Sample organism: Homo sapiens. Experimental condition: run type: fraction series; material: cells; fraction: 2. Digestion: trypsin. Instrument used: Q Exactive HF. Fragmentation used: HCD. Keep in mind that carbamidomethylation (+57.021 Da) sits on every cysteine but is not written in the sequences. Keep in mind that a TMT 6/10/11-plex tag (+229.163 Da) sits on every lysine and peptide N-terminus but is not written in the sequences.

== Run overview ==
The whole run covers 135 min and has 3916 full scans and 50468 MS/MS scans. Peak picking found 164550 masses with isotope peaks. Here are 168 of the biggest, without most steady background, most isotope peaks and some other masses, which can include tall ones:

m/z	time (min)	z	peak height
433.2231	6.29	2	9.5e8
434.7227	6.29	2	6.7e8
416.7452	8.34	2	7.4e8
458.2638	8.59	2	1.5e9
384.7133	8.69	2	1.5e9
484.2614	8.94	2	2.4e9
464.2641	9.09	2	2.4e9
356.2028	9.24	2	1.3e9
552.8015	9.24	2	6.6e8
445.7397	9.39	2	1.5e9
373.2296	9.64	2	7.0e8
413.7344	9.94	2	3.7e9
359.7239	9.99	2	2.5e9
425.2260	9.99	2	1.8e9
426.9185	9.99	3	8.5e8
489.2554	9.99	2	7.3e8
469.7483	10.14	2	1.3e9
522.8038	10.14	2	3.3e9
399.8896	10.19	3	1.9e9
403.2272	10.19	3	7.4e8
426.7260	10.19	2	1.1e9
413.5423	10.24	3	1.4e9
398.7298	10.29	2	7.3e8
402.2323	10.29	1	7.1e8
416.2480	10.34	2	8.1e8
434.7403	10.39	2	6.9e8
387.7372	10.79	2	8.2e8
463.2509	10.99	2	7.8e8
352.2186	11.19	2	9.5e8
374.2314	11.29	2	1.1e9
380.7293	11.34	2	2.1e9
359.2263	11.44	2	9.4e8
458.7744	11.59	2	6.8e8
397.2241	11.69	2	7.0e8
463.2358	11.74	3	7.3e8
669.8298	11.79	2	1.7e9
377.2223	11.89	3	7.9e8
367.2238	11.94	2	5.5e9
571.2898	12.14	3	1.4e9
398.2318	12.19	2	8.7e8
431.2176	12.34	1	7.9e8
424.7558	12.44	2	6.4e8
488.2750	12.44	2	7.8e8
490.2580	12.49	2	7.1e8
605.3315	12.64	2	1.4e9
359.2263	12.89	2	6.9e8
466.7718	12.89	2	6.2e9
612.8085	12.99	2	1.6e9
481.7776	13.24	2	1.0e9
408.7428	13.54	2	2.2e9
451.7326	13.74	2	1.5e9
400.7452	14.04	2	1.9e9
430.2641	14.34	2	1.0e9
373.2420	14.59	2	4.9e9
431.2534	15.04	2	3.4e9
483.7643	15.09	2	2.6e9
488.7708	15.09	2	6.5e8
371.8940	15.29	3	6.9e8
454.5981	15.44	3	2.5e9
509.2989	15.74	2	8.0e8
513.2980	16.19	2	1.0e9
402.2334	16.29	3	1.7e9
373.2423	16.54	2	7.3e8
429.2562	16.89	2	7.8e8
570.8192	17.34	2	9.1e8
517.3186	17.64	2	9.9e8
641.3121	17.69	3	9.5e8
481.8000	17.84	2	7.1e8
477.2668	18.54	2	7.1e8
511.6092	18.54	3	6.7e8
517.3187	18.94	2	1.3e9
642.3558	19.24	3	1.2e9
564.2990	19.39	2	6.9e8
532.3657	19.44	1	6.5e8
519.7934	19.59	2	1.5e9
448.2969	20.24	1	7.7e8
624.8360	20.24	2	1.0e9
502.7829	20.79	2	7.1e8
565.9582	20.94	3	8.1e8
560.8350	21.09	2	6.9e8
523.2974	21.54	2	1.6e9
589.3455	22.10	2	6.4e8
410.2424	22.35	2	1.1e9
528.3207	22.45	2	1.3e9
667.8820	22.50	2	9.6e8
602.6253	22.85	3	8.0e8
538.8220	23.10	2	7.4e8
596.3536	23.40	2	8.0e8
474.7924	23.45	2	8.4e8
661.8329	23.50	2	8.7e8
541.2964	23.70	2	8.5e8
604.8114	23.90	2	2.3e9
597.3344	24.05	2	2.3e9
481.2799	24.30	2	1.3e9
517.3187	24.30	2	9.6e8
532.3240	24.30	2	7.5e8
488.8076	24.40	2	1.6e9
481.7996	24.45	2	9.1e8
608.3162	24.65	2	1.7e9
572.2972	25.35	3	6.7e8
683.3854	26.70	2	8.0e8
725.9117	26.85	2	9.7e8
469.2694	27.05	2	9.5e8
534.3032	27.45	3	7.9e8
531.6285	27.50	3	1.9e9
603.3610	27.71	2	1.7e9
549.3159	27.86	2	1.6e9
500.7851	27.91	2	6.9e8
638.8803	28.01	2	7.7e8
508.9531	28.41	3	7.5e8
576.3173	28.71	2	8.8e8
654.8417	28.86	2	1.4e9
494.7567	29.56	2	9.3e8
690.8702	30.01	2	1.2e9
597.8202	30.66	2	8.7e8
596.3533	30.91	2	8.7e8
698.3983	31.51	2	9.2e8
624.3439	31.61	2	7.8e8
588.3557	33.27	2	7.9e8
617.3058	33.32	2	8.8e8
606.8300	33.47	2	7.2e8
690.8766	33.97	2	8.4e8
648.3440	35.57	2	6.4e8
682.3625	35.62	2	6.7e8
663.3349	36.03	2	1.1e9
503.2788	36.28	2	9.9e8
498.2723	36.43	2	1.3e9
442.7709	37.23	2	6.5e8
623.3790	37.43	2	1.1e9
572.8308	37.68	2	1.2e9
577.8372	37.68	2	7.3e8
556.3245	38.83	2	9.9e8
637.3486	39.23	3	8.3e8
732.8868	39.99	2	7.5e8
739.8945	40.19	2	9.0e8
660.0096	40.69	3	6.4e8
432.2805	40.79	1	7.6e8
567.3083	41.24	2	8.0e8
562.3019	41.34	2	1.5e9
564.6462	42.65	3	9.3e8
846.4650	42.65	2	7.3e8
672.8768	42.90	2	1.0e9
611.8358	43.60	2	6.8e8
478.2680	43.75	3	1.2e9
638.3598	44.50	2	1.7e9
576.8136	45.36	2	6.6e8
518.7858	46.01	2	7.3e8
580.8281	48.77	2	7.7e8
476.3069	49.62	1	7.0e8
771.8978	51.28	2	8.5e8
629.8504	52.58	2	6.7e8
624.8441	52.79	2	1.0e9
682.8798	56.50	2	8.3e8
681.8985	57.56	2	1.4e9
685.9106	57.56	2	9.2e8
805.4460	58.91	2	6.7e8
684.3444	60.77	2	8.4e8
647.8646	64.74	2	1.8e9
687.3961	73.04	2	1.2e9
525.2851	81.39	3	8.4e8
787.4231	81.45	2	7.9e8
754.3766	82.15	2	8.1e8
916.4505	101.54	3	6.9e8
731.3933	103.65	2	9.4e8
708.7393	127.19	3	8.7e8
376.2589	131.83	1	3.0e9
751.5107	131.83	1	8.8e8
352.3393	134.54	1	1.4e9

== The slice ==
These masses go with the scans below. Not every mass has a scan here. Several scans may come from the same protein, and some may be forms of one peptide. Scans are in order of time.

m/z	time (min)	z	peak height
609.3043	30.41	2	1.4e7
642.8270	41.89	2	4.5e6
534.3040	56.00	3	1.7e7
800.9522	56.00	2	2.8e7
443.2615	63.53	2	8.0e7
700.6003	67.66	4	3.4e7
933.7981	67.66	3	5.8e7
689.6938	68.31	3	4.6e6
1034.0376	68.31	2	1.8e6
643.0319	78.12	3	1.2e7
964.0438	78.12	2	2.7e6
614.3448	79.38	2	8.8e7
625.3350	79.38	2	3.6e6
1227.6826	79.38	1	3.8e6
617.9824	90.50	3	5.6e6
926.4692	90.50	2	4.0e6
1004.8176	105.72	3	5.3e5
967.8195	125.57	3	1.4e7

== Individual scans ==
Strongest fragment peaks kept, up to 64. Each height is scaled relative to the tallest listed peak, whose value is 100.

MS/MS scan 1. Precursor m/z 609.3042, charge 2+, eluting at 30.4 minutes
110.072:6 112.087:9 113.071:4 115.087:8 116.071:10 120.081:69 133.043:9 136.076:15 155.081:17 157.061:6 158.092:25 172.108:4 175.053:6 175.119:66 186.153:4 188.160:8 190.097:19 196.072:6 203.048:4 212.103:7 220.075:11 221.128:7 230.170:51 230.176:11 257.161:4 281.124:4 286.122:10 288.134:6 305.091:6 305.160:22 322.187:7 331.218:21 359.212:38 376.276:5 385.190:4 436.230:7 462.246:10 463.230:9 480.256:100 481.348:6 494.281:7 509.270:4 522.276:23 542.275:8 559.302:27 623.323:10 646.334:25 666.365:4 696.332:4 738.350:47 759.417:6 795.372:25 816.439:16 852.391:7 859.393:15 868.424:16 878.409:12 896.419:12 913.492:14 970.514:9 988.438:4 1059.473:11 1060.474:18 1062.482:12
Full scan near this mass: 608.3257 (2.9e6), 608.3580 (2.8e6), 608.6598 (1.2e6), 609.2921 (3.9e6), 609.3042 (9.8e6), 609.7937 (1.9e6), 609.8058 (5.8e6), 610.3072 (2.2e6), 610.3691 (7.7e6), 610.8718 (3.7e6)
Call: EYTDGTFR (99%)
Fragment ions:
mz,ion
175.119,y1
322.187,y2
480.256,y4
696.332,y6
859.393,y7
359.212,b1
522.276,b2
623.323,b3
738.350,b4
795.372,b5
896.419,b6
158.092,y1-NH3
305.160,y2-NH3
462.246,y4-H2O
463.230,y4-NH3
878.409,b6-H2O
331.218,a1
494.281,a2
868.424,a6
112.087,immonium R-NH3
120.081,immonium F
136.076,immonium Y
230.170,whole tag

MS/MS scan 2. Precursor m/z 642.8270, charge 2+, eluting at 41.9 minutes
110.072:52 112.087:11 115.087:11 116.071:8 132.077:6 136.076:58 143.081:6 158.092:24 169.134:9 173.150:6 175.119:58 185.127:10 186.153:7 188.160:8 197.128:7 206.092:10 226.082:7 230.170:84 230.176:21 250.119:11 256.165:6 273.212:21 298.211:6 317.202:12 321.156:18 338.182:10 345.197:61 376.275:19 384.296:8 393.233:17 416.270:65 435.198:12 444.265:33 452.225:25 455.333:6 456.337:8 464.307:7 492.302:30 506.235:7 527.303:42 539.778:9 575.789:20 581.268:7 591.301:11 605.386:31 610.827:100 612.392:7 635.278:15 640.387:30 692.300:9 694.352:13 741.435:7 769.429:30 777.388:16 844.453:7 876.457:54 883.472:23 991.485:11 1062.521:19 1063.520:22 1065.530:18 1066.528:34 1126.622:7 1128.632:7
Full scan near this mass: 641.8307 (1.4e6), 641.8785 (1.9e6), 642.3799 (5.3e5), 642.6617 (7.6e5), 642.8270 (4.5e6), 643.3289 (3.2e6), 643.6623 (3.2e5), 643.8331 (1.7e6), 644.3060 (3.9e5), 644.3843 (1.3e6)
Call: DVM[Oxidation]LENYR (99%)
Fragment ions:
mz,ion
175.119,y1
338.182,y2
452.225,y3
581.268,y4
694.352,y5
345.197,b1
444.265,b2
591.301,b3
158.092,y1-NH3
321.156,y2-NH3
435.198,y3-NH3
777.388,y6-CH4SO
876.457,y7-CH4SO
527.303,b3-CH4SO
640.387,b4-CH4SO
769.429,b5-CH4SO
883.472,b6-CH4SO
317.202,a1
416.270,a2
610.827,parent-CH4SO 2+
112.087,immonium R-NH3
136.076,immonium Y
230.170,whole tag

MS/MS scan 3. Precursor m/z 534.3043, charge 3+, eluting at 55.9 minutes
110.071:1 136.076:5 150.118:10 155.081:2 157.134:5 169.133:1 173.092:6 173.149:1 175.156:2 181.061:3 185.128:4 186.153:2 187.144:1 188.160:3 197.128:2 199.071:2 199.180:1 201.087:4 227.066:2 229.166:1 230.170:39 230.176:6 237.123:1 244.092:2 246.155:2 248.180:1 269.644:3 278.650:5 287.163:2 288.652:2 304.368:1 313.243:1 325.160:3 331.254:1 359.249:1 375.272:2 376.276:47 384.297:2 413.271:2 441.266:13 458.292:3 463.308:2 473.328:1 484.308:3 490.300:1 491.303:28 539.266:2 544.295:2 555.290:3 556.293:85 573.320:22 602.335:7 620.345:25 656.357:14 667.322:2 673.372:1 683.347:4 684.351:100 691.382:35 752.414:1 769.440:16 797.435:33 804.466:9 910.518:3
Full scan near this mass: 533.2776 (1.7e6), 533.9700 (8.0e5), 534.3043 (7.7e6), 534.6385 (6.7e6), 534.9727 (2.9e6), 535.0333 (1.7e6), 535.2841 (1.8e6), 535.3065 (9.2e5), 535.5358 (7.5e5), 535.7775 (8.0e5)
Call: PNDQILAEDK (99%)
Fragment ions:
mz,ion
376.276,y1
491.303,y2
246.155,y2 2+
620.345,y3
691.382,y4
804.466,y5
441.266,b2
556.293,b3
684.351,b4
797.435,b5
910.518,b6
359.249,y1-NH3
602.335,y3-H2O
673.372,y4-H2O
539.266,b3-NH3
667.322,b4-NH3
413.271,a2
656.357,a4
769.440,a5
157.134,int. LA-CO
173.092,int. AE-CO
185.128,int. LA
201.087,int. AE
244.092,int. DQ
230.170,whole tag

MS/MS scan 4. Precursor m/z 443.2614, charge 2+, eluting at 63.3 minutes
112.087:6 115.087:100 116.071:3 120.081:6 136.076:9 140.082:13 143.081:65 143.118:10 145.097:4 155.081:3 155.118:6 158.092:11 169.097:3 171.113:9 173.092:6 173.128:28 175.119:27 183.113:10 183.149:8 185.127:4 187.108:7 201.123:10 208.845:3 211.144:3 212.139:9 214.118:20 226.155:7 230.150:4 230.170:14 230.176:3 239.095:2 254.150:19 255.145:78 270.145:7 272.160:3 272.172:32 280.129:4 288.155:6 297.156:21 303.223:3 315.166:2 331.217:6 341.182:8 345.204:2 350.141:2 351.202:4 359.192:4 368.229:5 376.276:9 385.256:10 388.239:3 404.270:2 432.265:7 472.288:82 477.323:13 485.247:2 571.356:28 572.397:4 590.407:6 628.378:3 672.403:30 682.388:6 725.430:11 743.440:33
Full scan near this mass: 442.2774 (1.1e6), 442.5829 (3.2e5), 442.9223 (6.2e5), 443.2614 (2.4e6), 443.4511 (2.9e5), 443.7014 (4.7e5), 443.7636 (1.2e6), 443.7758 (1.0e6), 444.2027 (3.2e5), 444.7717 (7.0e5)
Call: no reliable match

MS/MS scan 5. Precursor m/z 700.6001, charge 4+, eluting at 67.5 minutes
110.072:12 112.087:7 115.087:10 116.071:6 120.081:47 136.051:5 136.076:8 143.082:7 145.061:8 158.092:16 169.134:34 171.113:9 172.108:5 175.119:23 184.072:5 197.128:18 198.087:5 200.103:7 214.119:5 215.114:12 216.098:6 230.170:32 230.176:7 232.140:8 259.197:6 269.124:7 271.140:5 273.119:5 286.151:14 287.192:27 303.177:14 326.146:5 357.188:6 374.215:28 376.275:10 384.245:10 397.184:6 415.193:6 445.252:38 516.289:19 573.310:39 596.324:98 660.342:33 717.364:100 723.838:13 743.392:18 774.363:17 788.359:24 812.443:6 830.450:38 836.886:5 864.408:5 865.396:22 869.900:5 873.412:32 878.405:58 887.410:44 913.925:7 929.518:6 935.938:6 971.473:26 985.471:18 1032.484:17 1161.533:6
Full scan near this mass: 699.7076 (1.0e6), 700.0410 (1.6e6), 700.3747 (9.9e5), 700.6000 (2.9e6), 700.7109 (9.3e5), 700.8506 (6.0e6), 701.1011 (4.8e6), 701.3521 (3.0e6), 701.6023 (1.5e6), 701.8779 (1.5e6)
Call: GPPDFSSDEEREPTPVLGSGAAAAGR (99%)
Fragment ions:
mz,ion
175.119,y1
232.140,y2
303.177,y3
374.215,y4
445.252,y5
516.289,y6
573.310,y7
660.342,y8
717.364,y9
830.450,y10
929.518,y11
287.192,b1
384.245,b2
596.324,b4
743.392,b5
1032.484,b8
1161.533,b9
723.838,b11 2+
788.359,b12 2+
836.886,b13 2+
887.410,b14 2+
935.938,b15 2+
985.471,b16 2+
158.092,y1-NH3
215.114,y2-NH3
286.151,y3-NH3
357.188,y4-NH3
812.443,y10-H2O
878.405,b14-H2O 2+
259.197,a1
115.087,int. AA-CO
143.082,int. AA
145.061,int. GS
169.134,int. PV-CO
171.113,int. LG
197.128,int. PV
198.087,int. SGA-H2O
200.103,int. GAA
214.119,int. AAA
216.098,int. SGA
271.140,int. GAAA
273.119,int. GSGA
397.184,int. EER-H2O
415.193,int. EER
112.087,immonium R-NH3
120.081,immonium F
230.170,whole tag

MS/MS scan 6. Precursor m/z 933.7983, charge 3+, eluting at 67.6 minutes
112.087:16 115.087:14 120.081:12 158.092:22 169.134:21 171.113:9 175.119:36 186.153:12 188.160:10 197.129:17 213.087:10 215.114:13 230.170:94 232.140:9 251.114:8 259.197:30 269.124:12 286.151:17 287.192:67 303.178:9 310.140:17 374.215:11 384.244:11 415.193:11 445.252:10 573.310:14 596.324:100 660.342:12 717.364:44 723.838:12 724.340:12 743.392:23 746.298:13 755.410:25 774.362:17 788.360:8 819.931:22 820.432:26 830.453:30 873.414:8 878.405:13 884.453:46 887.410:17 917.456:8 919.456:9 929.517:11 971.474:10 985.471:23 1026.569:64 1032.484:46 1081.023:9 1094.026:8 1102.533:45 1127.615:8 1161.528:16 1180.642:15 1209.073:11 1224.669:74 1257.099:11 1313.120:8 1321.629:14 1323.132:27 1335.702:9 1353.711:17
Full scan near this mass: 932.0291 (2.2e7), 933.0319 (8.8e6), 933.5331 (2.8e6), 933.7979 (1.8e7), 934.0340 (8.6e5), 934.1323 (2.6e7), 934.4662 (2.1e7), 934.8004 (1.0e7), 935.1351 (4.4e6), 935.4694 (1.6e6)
Same neutral mass as scan 5, at another charge and at about the same time. Shared peaks include scan 5's y3, y4, y5, y7, y8, y9, y10 and y11.
Call: GPPDFSSDEEREPTPVLGSGAAAAGR (99%)
Fragment ions:
mz,ion
175.119,y1
232.140,y2
303.178,y3
374.215,y4
445.252,y5
573.310,y7
660.342,y8
717.364,y9
830.453,y10
929.517,y11
1026.569,y12
1127.615,y13
1224.669,y14
1353.711,y15
755.410,y16 2+
819.931,y17 2+
884.453,y18 2+
1102.533,y22 2+
1257.099,y25 2+
287.192,b1
384.244,b2
596.324,b4
743.392,b5
917.456,b7
1032.484,b8
1161.528,b9
723.838,b11 2+
788.360,b12 2+
887.410,b14 2+
985.471,b16 2+
158.092,y1-NH3
215.114,y2-NH3
286.151,y3-NH3
1335.702,y15-H2O
1094.026,y22-NH3 2+
878.405,b14-H2O 2+
259.197,a1
169.134,int. PV-CO
171.113,int. LG
197.129,int. PV
213.087,int. PD
310.140,int. PPD
415.193,int. EER
112.087,immonium R-NH3
120.081,immonium F
230.170,whole tag
724.340,b11 2+ isotope
820.432,y17 2+ isotope

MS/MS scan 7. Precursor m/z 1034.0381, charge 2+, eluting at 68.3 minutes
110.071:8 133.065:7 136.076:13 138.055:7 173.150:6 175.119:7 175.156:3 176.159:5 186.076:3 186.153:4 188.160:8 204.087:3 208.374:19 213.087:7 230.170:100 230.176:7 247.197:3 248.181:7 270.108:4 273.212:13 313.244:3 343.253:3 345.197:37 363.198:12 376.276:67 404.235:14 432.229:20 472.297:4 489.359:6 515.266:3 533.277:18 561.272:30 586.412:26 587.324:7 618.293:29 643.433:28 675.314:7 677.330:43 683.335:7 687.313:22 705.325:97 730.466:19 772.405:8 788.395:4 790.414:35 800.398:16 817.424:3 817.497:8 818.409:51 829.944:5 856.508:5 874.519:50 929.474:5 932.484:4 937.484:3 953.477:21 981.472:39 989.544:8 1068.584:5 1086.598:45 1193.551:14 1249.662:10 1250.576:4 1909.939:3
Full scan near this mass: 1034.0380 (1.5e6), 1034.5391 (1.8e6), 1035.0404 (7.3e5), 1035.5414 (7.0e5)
Call: DSEGSLYPDGSSGPLK (99%)
Fragment ions:
mz,ion
376.276,y1
489.359,y2
586.412,y3
643.433,y4
730.466,y5
817.497,y6
874.519,y7
989.544,y8
1086.598,y9
1249.662,y10
345.197,b1
432.229,b2
561.272,b3
618.293,b4
705.325,b5
818.409,b6
981.472,b7
1193.551,b9
1250.576,b10
856.508,y7-H2O
1068.584,y9-H2O
687.313,b5-H2O
800.398,b6-H2O
404.235,a2
533.277,a3
677.330,a5
790.414,a6
953.477,a7
213.087,int. PD
270.108,int. PDG
136.076,immonium Y
230.170,whole tag

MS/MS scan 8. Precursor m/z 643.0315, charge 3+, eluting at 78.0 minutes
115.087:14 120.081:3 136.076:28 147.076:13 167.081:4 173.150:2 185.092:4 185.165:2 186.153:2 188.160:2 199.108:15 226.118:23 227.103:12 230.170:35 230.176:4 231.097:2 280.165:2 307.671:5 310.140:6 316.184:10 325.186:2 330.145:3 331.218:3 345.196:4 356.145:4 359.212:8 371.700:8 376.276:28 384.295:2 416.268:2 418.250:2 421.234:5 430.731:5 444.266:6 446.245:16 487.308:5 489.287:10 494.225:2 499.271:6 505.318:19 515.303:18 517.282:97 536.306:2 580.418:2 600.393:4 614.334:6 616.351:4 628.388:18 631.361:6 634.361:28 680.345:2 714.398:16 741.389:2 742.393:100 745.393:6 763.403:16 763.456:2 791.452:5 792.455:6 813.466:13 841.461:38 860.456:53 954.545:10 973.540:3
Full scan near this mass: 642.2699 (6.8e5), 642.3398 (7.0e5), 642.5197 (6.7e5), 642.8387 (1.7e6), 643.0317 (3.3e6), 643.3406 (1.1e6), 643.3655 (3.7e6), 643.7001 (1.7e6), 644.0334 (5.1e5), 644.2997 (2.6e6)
Call: ESAPQVLLPEEEK (99%)
Fragment ions:
mz,ion
376.276,y1
505.318,y2
634.361,y3
763.403,y4
860.456,y5
430.731,y5 2+
973.540,y6
359.212,b1
446.245,b2
517.282,b3
614.334,b4
742.393,b5
841.461,b6
954.545,b7
487.308,y2-H2O
616.351,y3-H2O
745.393,y4-H2O
499.271,b3-H2O
331.218,a1
418.250,a2
489.287,a3
714.398,a5
813.466,a6
199.108,int. PE-CO
226.118,int. PQ
227.103,int. PE
325.186,int. PQV
356.145,int. PEE
230.170,whole tag

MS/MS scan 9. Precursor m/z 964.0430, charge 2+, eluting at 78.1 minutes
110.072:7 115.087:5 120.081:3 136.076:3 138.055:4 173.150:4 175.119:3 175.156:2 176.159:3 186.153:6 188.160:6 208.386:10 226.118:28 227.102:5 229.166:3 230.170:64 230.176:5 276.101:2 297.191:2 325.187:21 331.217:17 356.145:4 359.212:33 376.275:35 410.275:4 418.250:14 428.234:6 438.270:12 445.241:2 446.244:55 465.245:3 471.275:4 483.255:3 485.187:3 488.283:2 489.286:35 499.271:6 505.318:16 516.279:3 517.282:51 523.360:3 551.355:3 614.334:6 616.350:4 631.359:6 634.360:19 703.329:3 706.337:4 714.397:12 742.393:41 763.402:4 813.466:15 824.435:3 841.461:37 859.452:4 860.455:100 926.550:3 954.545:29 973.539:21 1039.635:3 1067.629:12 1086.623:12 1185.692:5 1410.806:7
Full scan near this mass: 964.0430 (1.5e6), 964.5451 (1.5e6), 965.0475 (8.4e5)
Same neutral mass as scan 8, in a different charge state and at about the same time. The peaks in common include scan 8's b6, b7, y1, y2, y3, y4, y5 and y6.
Call: ESAPQVLLPEEEK (99%)
Fragment ions:
mz,ion
376.275,y1
505.318,y2
634.360,y3
763.402,y4
860.455,y5
973.539,y6
1086.623,y7
1185.692,y8
1410.806,y10
359.212,b1
446.244,b2
517.282,b3
614.334,b4
742.393,b5
841.461,b6
954.545,b7
1067.629,b8
616.350,y3-H2O
428.234,b2-H2O
499.271,b3-H2O
824.435,b6-NH3
331.217,a1
418.250,a2
489.286,a3
714.397,a5
813.466,a6
926.550,a7
1039.635,a8
226.118,int. PQ
227.102,int. PE
325.187,int. PQV
356.145,int. PEE
438.270,int. PQVL
485.187,int. PEEE
551.355,int. PQVLL
230.170,whole tag

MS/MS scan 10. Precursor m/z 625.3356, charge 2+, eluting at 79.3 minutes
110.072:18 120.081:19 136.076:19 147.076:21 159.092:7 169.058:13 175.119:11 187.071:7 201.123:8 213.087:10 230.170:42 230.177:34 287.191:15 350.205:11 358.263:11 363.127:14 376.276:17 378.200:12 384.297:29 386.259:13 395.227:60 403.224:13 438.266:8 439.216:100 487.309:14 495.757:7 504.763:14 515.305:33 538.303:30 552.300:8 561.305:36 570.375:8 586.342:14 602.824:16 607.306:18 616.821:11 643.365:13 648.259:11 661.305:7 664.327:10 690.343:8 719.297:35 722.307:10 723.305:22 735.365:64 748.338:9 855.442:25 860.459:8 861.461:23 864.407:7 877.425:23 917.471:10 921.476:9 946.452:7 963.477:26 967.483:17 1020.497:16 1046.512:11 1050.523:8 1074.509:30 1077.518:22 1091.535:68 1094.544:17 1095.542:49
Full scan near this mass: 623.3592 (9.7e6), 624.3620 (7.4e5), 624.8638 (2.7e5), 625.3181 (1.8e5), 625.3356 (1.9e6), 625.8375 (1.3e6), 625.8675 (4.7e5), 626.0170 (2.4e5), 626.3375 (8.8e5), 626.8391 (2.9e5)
Call: GVEAGPDLLQ with a sodium ion in place of a proton (+21.982 Da); the site is not settled (90%)
Fragment ions:
mz,ion
147.076,y1
607.306,y5
664.327,y6
735.365,y7
864.407,y8
963.477,y9
287.191,b1
386.259,b2
515.305,b3
586.342,b4
643.365,b5
877.425,b7
946.452,y9-NH3
358.263,a2
487.309,a3
616.821,parent-NH3 2+
363.127,int. AGPD[Cation:Na]
230.170,whole tag

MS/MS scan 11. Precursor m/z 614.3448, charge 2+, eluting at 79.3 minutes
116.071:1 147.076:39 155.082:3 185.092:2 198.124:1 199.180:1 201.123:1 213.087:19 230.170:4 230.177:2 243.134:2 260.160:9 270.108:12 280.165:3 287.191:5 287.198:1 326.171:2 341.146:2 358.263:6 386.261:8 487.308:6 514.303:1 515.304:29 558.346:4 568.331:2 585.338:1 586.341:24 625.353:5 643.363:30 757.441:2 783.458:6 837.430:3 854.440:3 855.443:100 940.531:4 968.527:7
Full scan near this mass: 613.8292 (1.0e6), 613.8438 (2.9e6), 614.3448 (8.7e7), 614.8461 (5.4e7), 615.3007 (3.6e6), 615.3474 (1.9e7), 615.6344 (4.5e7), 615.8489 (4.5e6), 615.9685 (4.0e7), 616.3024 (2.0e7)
Relative to scan 10, this peptide measures about 21.98 Da lighter. Shared peaks include that scan's b1, b2, b3, b4, b5 and y1. Shifted by that mass: scan 10's b7 to 855.443.
Call: GVEAGPDLLQ (99%)
Fragment ions:
mz,ion
147.076,y1
260.160,y2
287.191,b1
386.261,b2
515.304,b3
586.341,b4
643.363,b5
855.443,b7
968.527,b8
243.134,y2-NH3
568.331,b4-H2O
625.353,b5-H2O
837.430,b7-H2O
358.263,a2
487.308,a3
558.346,a4
940.531,a8
155.082,int. GP
185.092,int. PD-CO
213.087,int. PD
270.108,int. GPD
326.171,int. PDL
341.146,int. AGPD
230.170,whole tag

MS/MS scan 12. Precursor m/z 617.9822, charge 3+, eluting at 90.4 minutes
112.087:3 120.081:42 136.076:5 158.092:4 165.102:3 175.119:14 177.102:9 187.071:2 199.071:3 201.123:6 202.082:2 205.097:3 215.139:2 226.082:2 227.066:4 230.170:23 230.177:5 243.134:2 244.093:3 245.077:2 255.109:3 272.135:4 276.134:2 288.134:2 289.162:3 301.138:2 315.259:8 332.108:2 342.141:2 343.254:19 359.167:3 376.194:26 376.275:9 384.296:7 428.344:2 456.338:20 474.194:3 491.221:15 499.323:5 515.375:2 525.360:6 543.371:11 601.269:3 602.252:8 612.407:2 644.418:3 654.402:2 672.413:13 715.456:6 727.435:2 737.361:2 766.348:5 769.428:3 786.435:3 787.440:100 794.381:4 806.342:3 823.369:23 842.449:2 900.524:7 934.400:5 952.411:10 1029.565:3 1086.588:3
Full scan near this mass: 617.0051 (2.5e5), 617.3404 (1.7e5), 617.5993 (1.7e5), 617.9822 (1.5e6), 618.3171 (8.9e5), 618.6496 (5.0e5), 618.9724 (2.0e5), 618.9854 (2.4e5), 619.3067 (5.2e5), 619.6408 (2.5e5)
Call: LLSEDIEGFQDSNR (99%)
Fragment ions:
mz,ion
175.119,y1
289.162,y2
376.194,y3
491.221,y4
766.348,y6
823.369,y7
952.411,y8
343.254,b1
456.338,b2
543.371,b3
672.413,b4
787.440,b5
900.524,b6
1029.565,b7
1086.588,b8
158.092,y1-NH3
272.135,y2-NH3
359.167,y3-NH3
474.194,y4-NH3
601.269,y5-H2O
602.252,y5-NH3
301.138,y5-H2O 2+
806.342,y7-NH3
934.400,y8-H2O
525.360,b3-H2O
654.402,b4-H2O
769.428,b5-H2O
315.259,a1
428.344,a2
515.375,a3
644.418,a4
177.102,int. GF-CO
187.071,int. EG
201.123,int. LS
202.082,int. SN
205.097,int. GF
215.139,int. IE-CO
227.066,int. ED-H2O
243.134,int. IE
244.093,int. QD
245.077,int. ED
276.134,int. FQ
332.108,int. SED
112.087,immonium R-NH3
120.081,immonium F
230.170,whole tag

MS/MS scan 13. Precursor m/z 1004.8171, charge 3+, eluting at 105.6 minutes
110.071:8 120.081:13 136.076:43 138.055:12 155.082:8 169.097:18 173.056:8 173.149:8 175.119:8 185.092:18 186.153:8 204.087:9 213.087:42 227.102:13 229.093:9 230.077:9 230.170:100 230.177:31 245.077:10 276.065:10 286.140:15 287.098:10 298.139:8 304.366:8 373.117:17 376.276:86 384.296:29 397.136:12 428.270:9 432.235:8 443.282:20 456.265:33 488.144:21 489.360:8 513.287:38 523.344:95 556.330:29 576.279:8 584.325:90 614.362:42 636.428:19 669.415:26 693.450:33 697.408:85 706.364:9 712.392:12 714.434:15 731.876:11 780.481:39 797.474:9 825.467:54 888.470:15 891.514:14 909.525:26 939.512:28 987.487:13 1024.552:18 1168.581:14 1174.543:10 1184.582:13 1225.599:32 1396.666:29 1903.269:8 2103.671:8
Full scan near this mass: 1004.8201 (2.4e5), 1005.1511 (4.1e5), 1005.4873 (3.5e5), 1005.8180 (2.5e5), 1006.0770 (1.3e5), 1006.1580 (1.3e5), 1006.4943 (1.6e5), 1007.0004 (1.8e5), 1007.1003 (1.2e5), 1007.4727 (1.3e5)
Call: PEGALQNNDGLYDPDCDESGLFK (99%)
Fragment ions:
mz,ion
376.276,y1
523.344,y2
636.428,y3
693.450,y4
780.481,y5
909.525,y6
1024.552,y7
1184.582,y8
1396.666,y10
456.265,b2
513.287,b3
584.325,b4
697.408,b5
825.467,b6
939.512,b7
1168.581,b9
1225.599,b10
891.514,y6-H2O
428.270,a2
556.330,a4
669.415,a5
797.474,a6
173.056,int. DG
185.092,int. DP-CO
213.087,int. DP
229.093,int. NN
230.077,int. ND
245.077,int. DE
276.065,int. DC
286.140,int. DGL
287.098,int. NDG
373.117,int. PDC
488.144,int. DPDC
120.081,immonium F
136.076,immonium Y
230.170,whole tag

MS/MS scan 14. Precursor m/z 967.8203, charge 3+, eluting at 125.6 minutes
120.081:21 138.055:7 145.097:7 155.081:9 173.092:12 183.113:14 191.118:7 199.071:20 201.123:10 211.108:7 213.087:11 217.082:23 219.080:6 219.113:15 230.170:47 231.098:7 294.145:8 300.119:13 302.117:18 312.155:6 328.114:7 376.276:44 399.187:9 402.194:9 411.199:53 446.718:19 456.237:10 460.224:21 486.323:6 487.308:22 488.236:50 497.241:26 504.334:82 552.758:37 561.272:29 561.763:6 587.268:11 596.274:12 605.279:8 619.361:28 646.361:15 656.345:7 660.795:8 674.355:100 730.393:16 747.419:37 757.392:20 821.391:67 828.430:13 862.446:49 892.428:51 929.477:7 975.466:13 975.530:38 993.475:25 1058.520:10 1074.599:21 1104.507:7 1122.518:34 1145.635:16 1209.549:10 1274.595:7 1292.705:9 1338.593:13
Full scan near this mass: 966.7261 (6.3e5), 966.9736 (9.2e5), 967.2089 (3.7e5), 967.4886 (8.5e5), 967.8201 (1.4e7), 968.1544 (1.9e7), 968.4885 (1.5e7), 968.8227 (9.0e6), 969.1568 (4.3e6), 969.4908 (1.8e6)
Call: DDTIM[Oxidation]ATESEVTAFAVLDQDQK (99%)
Fragment ions:
mz,ion
376.276,y1
504.334,y2
619.361,y3
747.419,y4
862.446,y5
975.530,y6
1074.599,y7
1145.635,y8
1292.705,y9
460.224,b2
561.272,b3
674.355,b4
821.391,b5
892.428,b6
993.475,b7
1122.518,b8
1209.549,b9
1338.593,b10
486.323,y2-H2O
487.308,y2-NH3
730.393,y4-NH3
656.345,b4-H2O
757.392,b5-CH4SO
828.430,b6-CH4SO
929.477,b7-CH4SO
975.466,b7-H2O
1058.520,b8-CH4SO
1104.507,b8-H2O
1274.595,b10-CH4SO
646.361,a4
145.097,int. AT-CO
155.081,int. AT-H2O
173.092,int. AT
183.113,int. VT-H2O
191.118,int. AF-CO
199.071,int. DT-H2O
201.123,int. VT
213.087,int. TE-H2O
217.082,int. DT
219.080,int. M[Oxidation]A
219.113,int. AF
231.098,int. TE
120.081,immonium F
230.170,whole tag

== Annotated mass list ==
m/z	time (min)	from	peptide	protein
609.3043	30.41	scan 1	EYTDGTFR	HEPH
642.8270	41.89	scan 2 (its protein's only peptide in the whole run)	DVM[Oxidation]LENYR	ZNF610 (or a close relative) (rests on one peptide)
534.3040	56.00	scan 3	PNDQILAEDK	ADK
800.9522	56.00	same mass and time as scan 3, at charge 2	PNDQILAEDK	ADK
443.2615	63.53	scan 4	not assigned	-
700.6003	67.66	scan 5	GPPDFSSDEEREPTPVLGSGAAAAGR	TMPO
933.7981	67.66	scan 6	GPPDFSSDEEREPTPVLGSGAAAAGR	TMPO
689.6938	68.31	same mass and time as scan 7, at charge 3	DSEGSLYPDGSSGPLK	HEPH
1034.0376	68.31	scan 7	DSEGSLYPDGSSGPLK	HEPH
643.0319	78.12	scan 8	ESAPQVLLPEEEK	ARHGEF7 (or a close relative)
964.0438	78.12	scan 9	ESAPQVLLPEEEK	ARHGEF7 (or a close relative)
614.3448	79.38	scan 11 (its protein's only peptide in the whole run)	GVEAGPDLLQ	SYNCRIP (or a close relative) (rests on one peptide)
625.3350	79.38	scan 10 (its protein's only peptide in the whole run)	GVEAGPDLLQ and a sodium ion in place of a proton (+21.982 Da), position not fixed by the fragments	SYNCRIP (or a close relative) (rests on one peptide)
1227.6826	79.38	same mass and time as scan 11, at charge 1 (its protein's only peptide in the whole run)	GVEAGPDLLQ	SYNCRIP (or a close relative) (rests on one peptide)
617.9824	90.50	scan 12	LLSEDIEGFQDSNR	HEPH
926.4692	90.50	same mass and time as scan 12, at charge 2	LLSEDIEGFQDSNR	HEPH
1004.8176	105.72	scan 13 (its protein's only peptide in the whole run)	PEGALQNNDGLYDPDCDESGLFK	EPCAM (rests on one peptide)
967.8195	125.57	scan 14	DDTIM[Oxidation]ATESEVTAFAVLDQDQK	ADK

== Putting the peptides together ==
- Scans 1, 7 and 12: 3 peptides of Hephaestin (HEPH, Q9BQS7). These scans cover residues 135-150, 606-619 and 788-795 of its 1158 residues.
- Scans 3 and 14: 2 peptides of Adenosine kinase (ADK, P55263). These scans cover residues 52-61 and 286-307 of its 362 residues.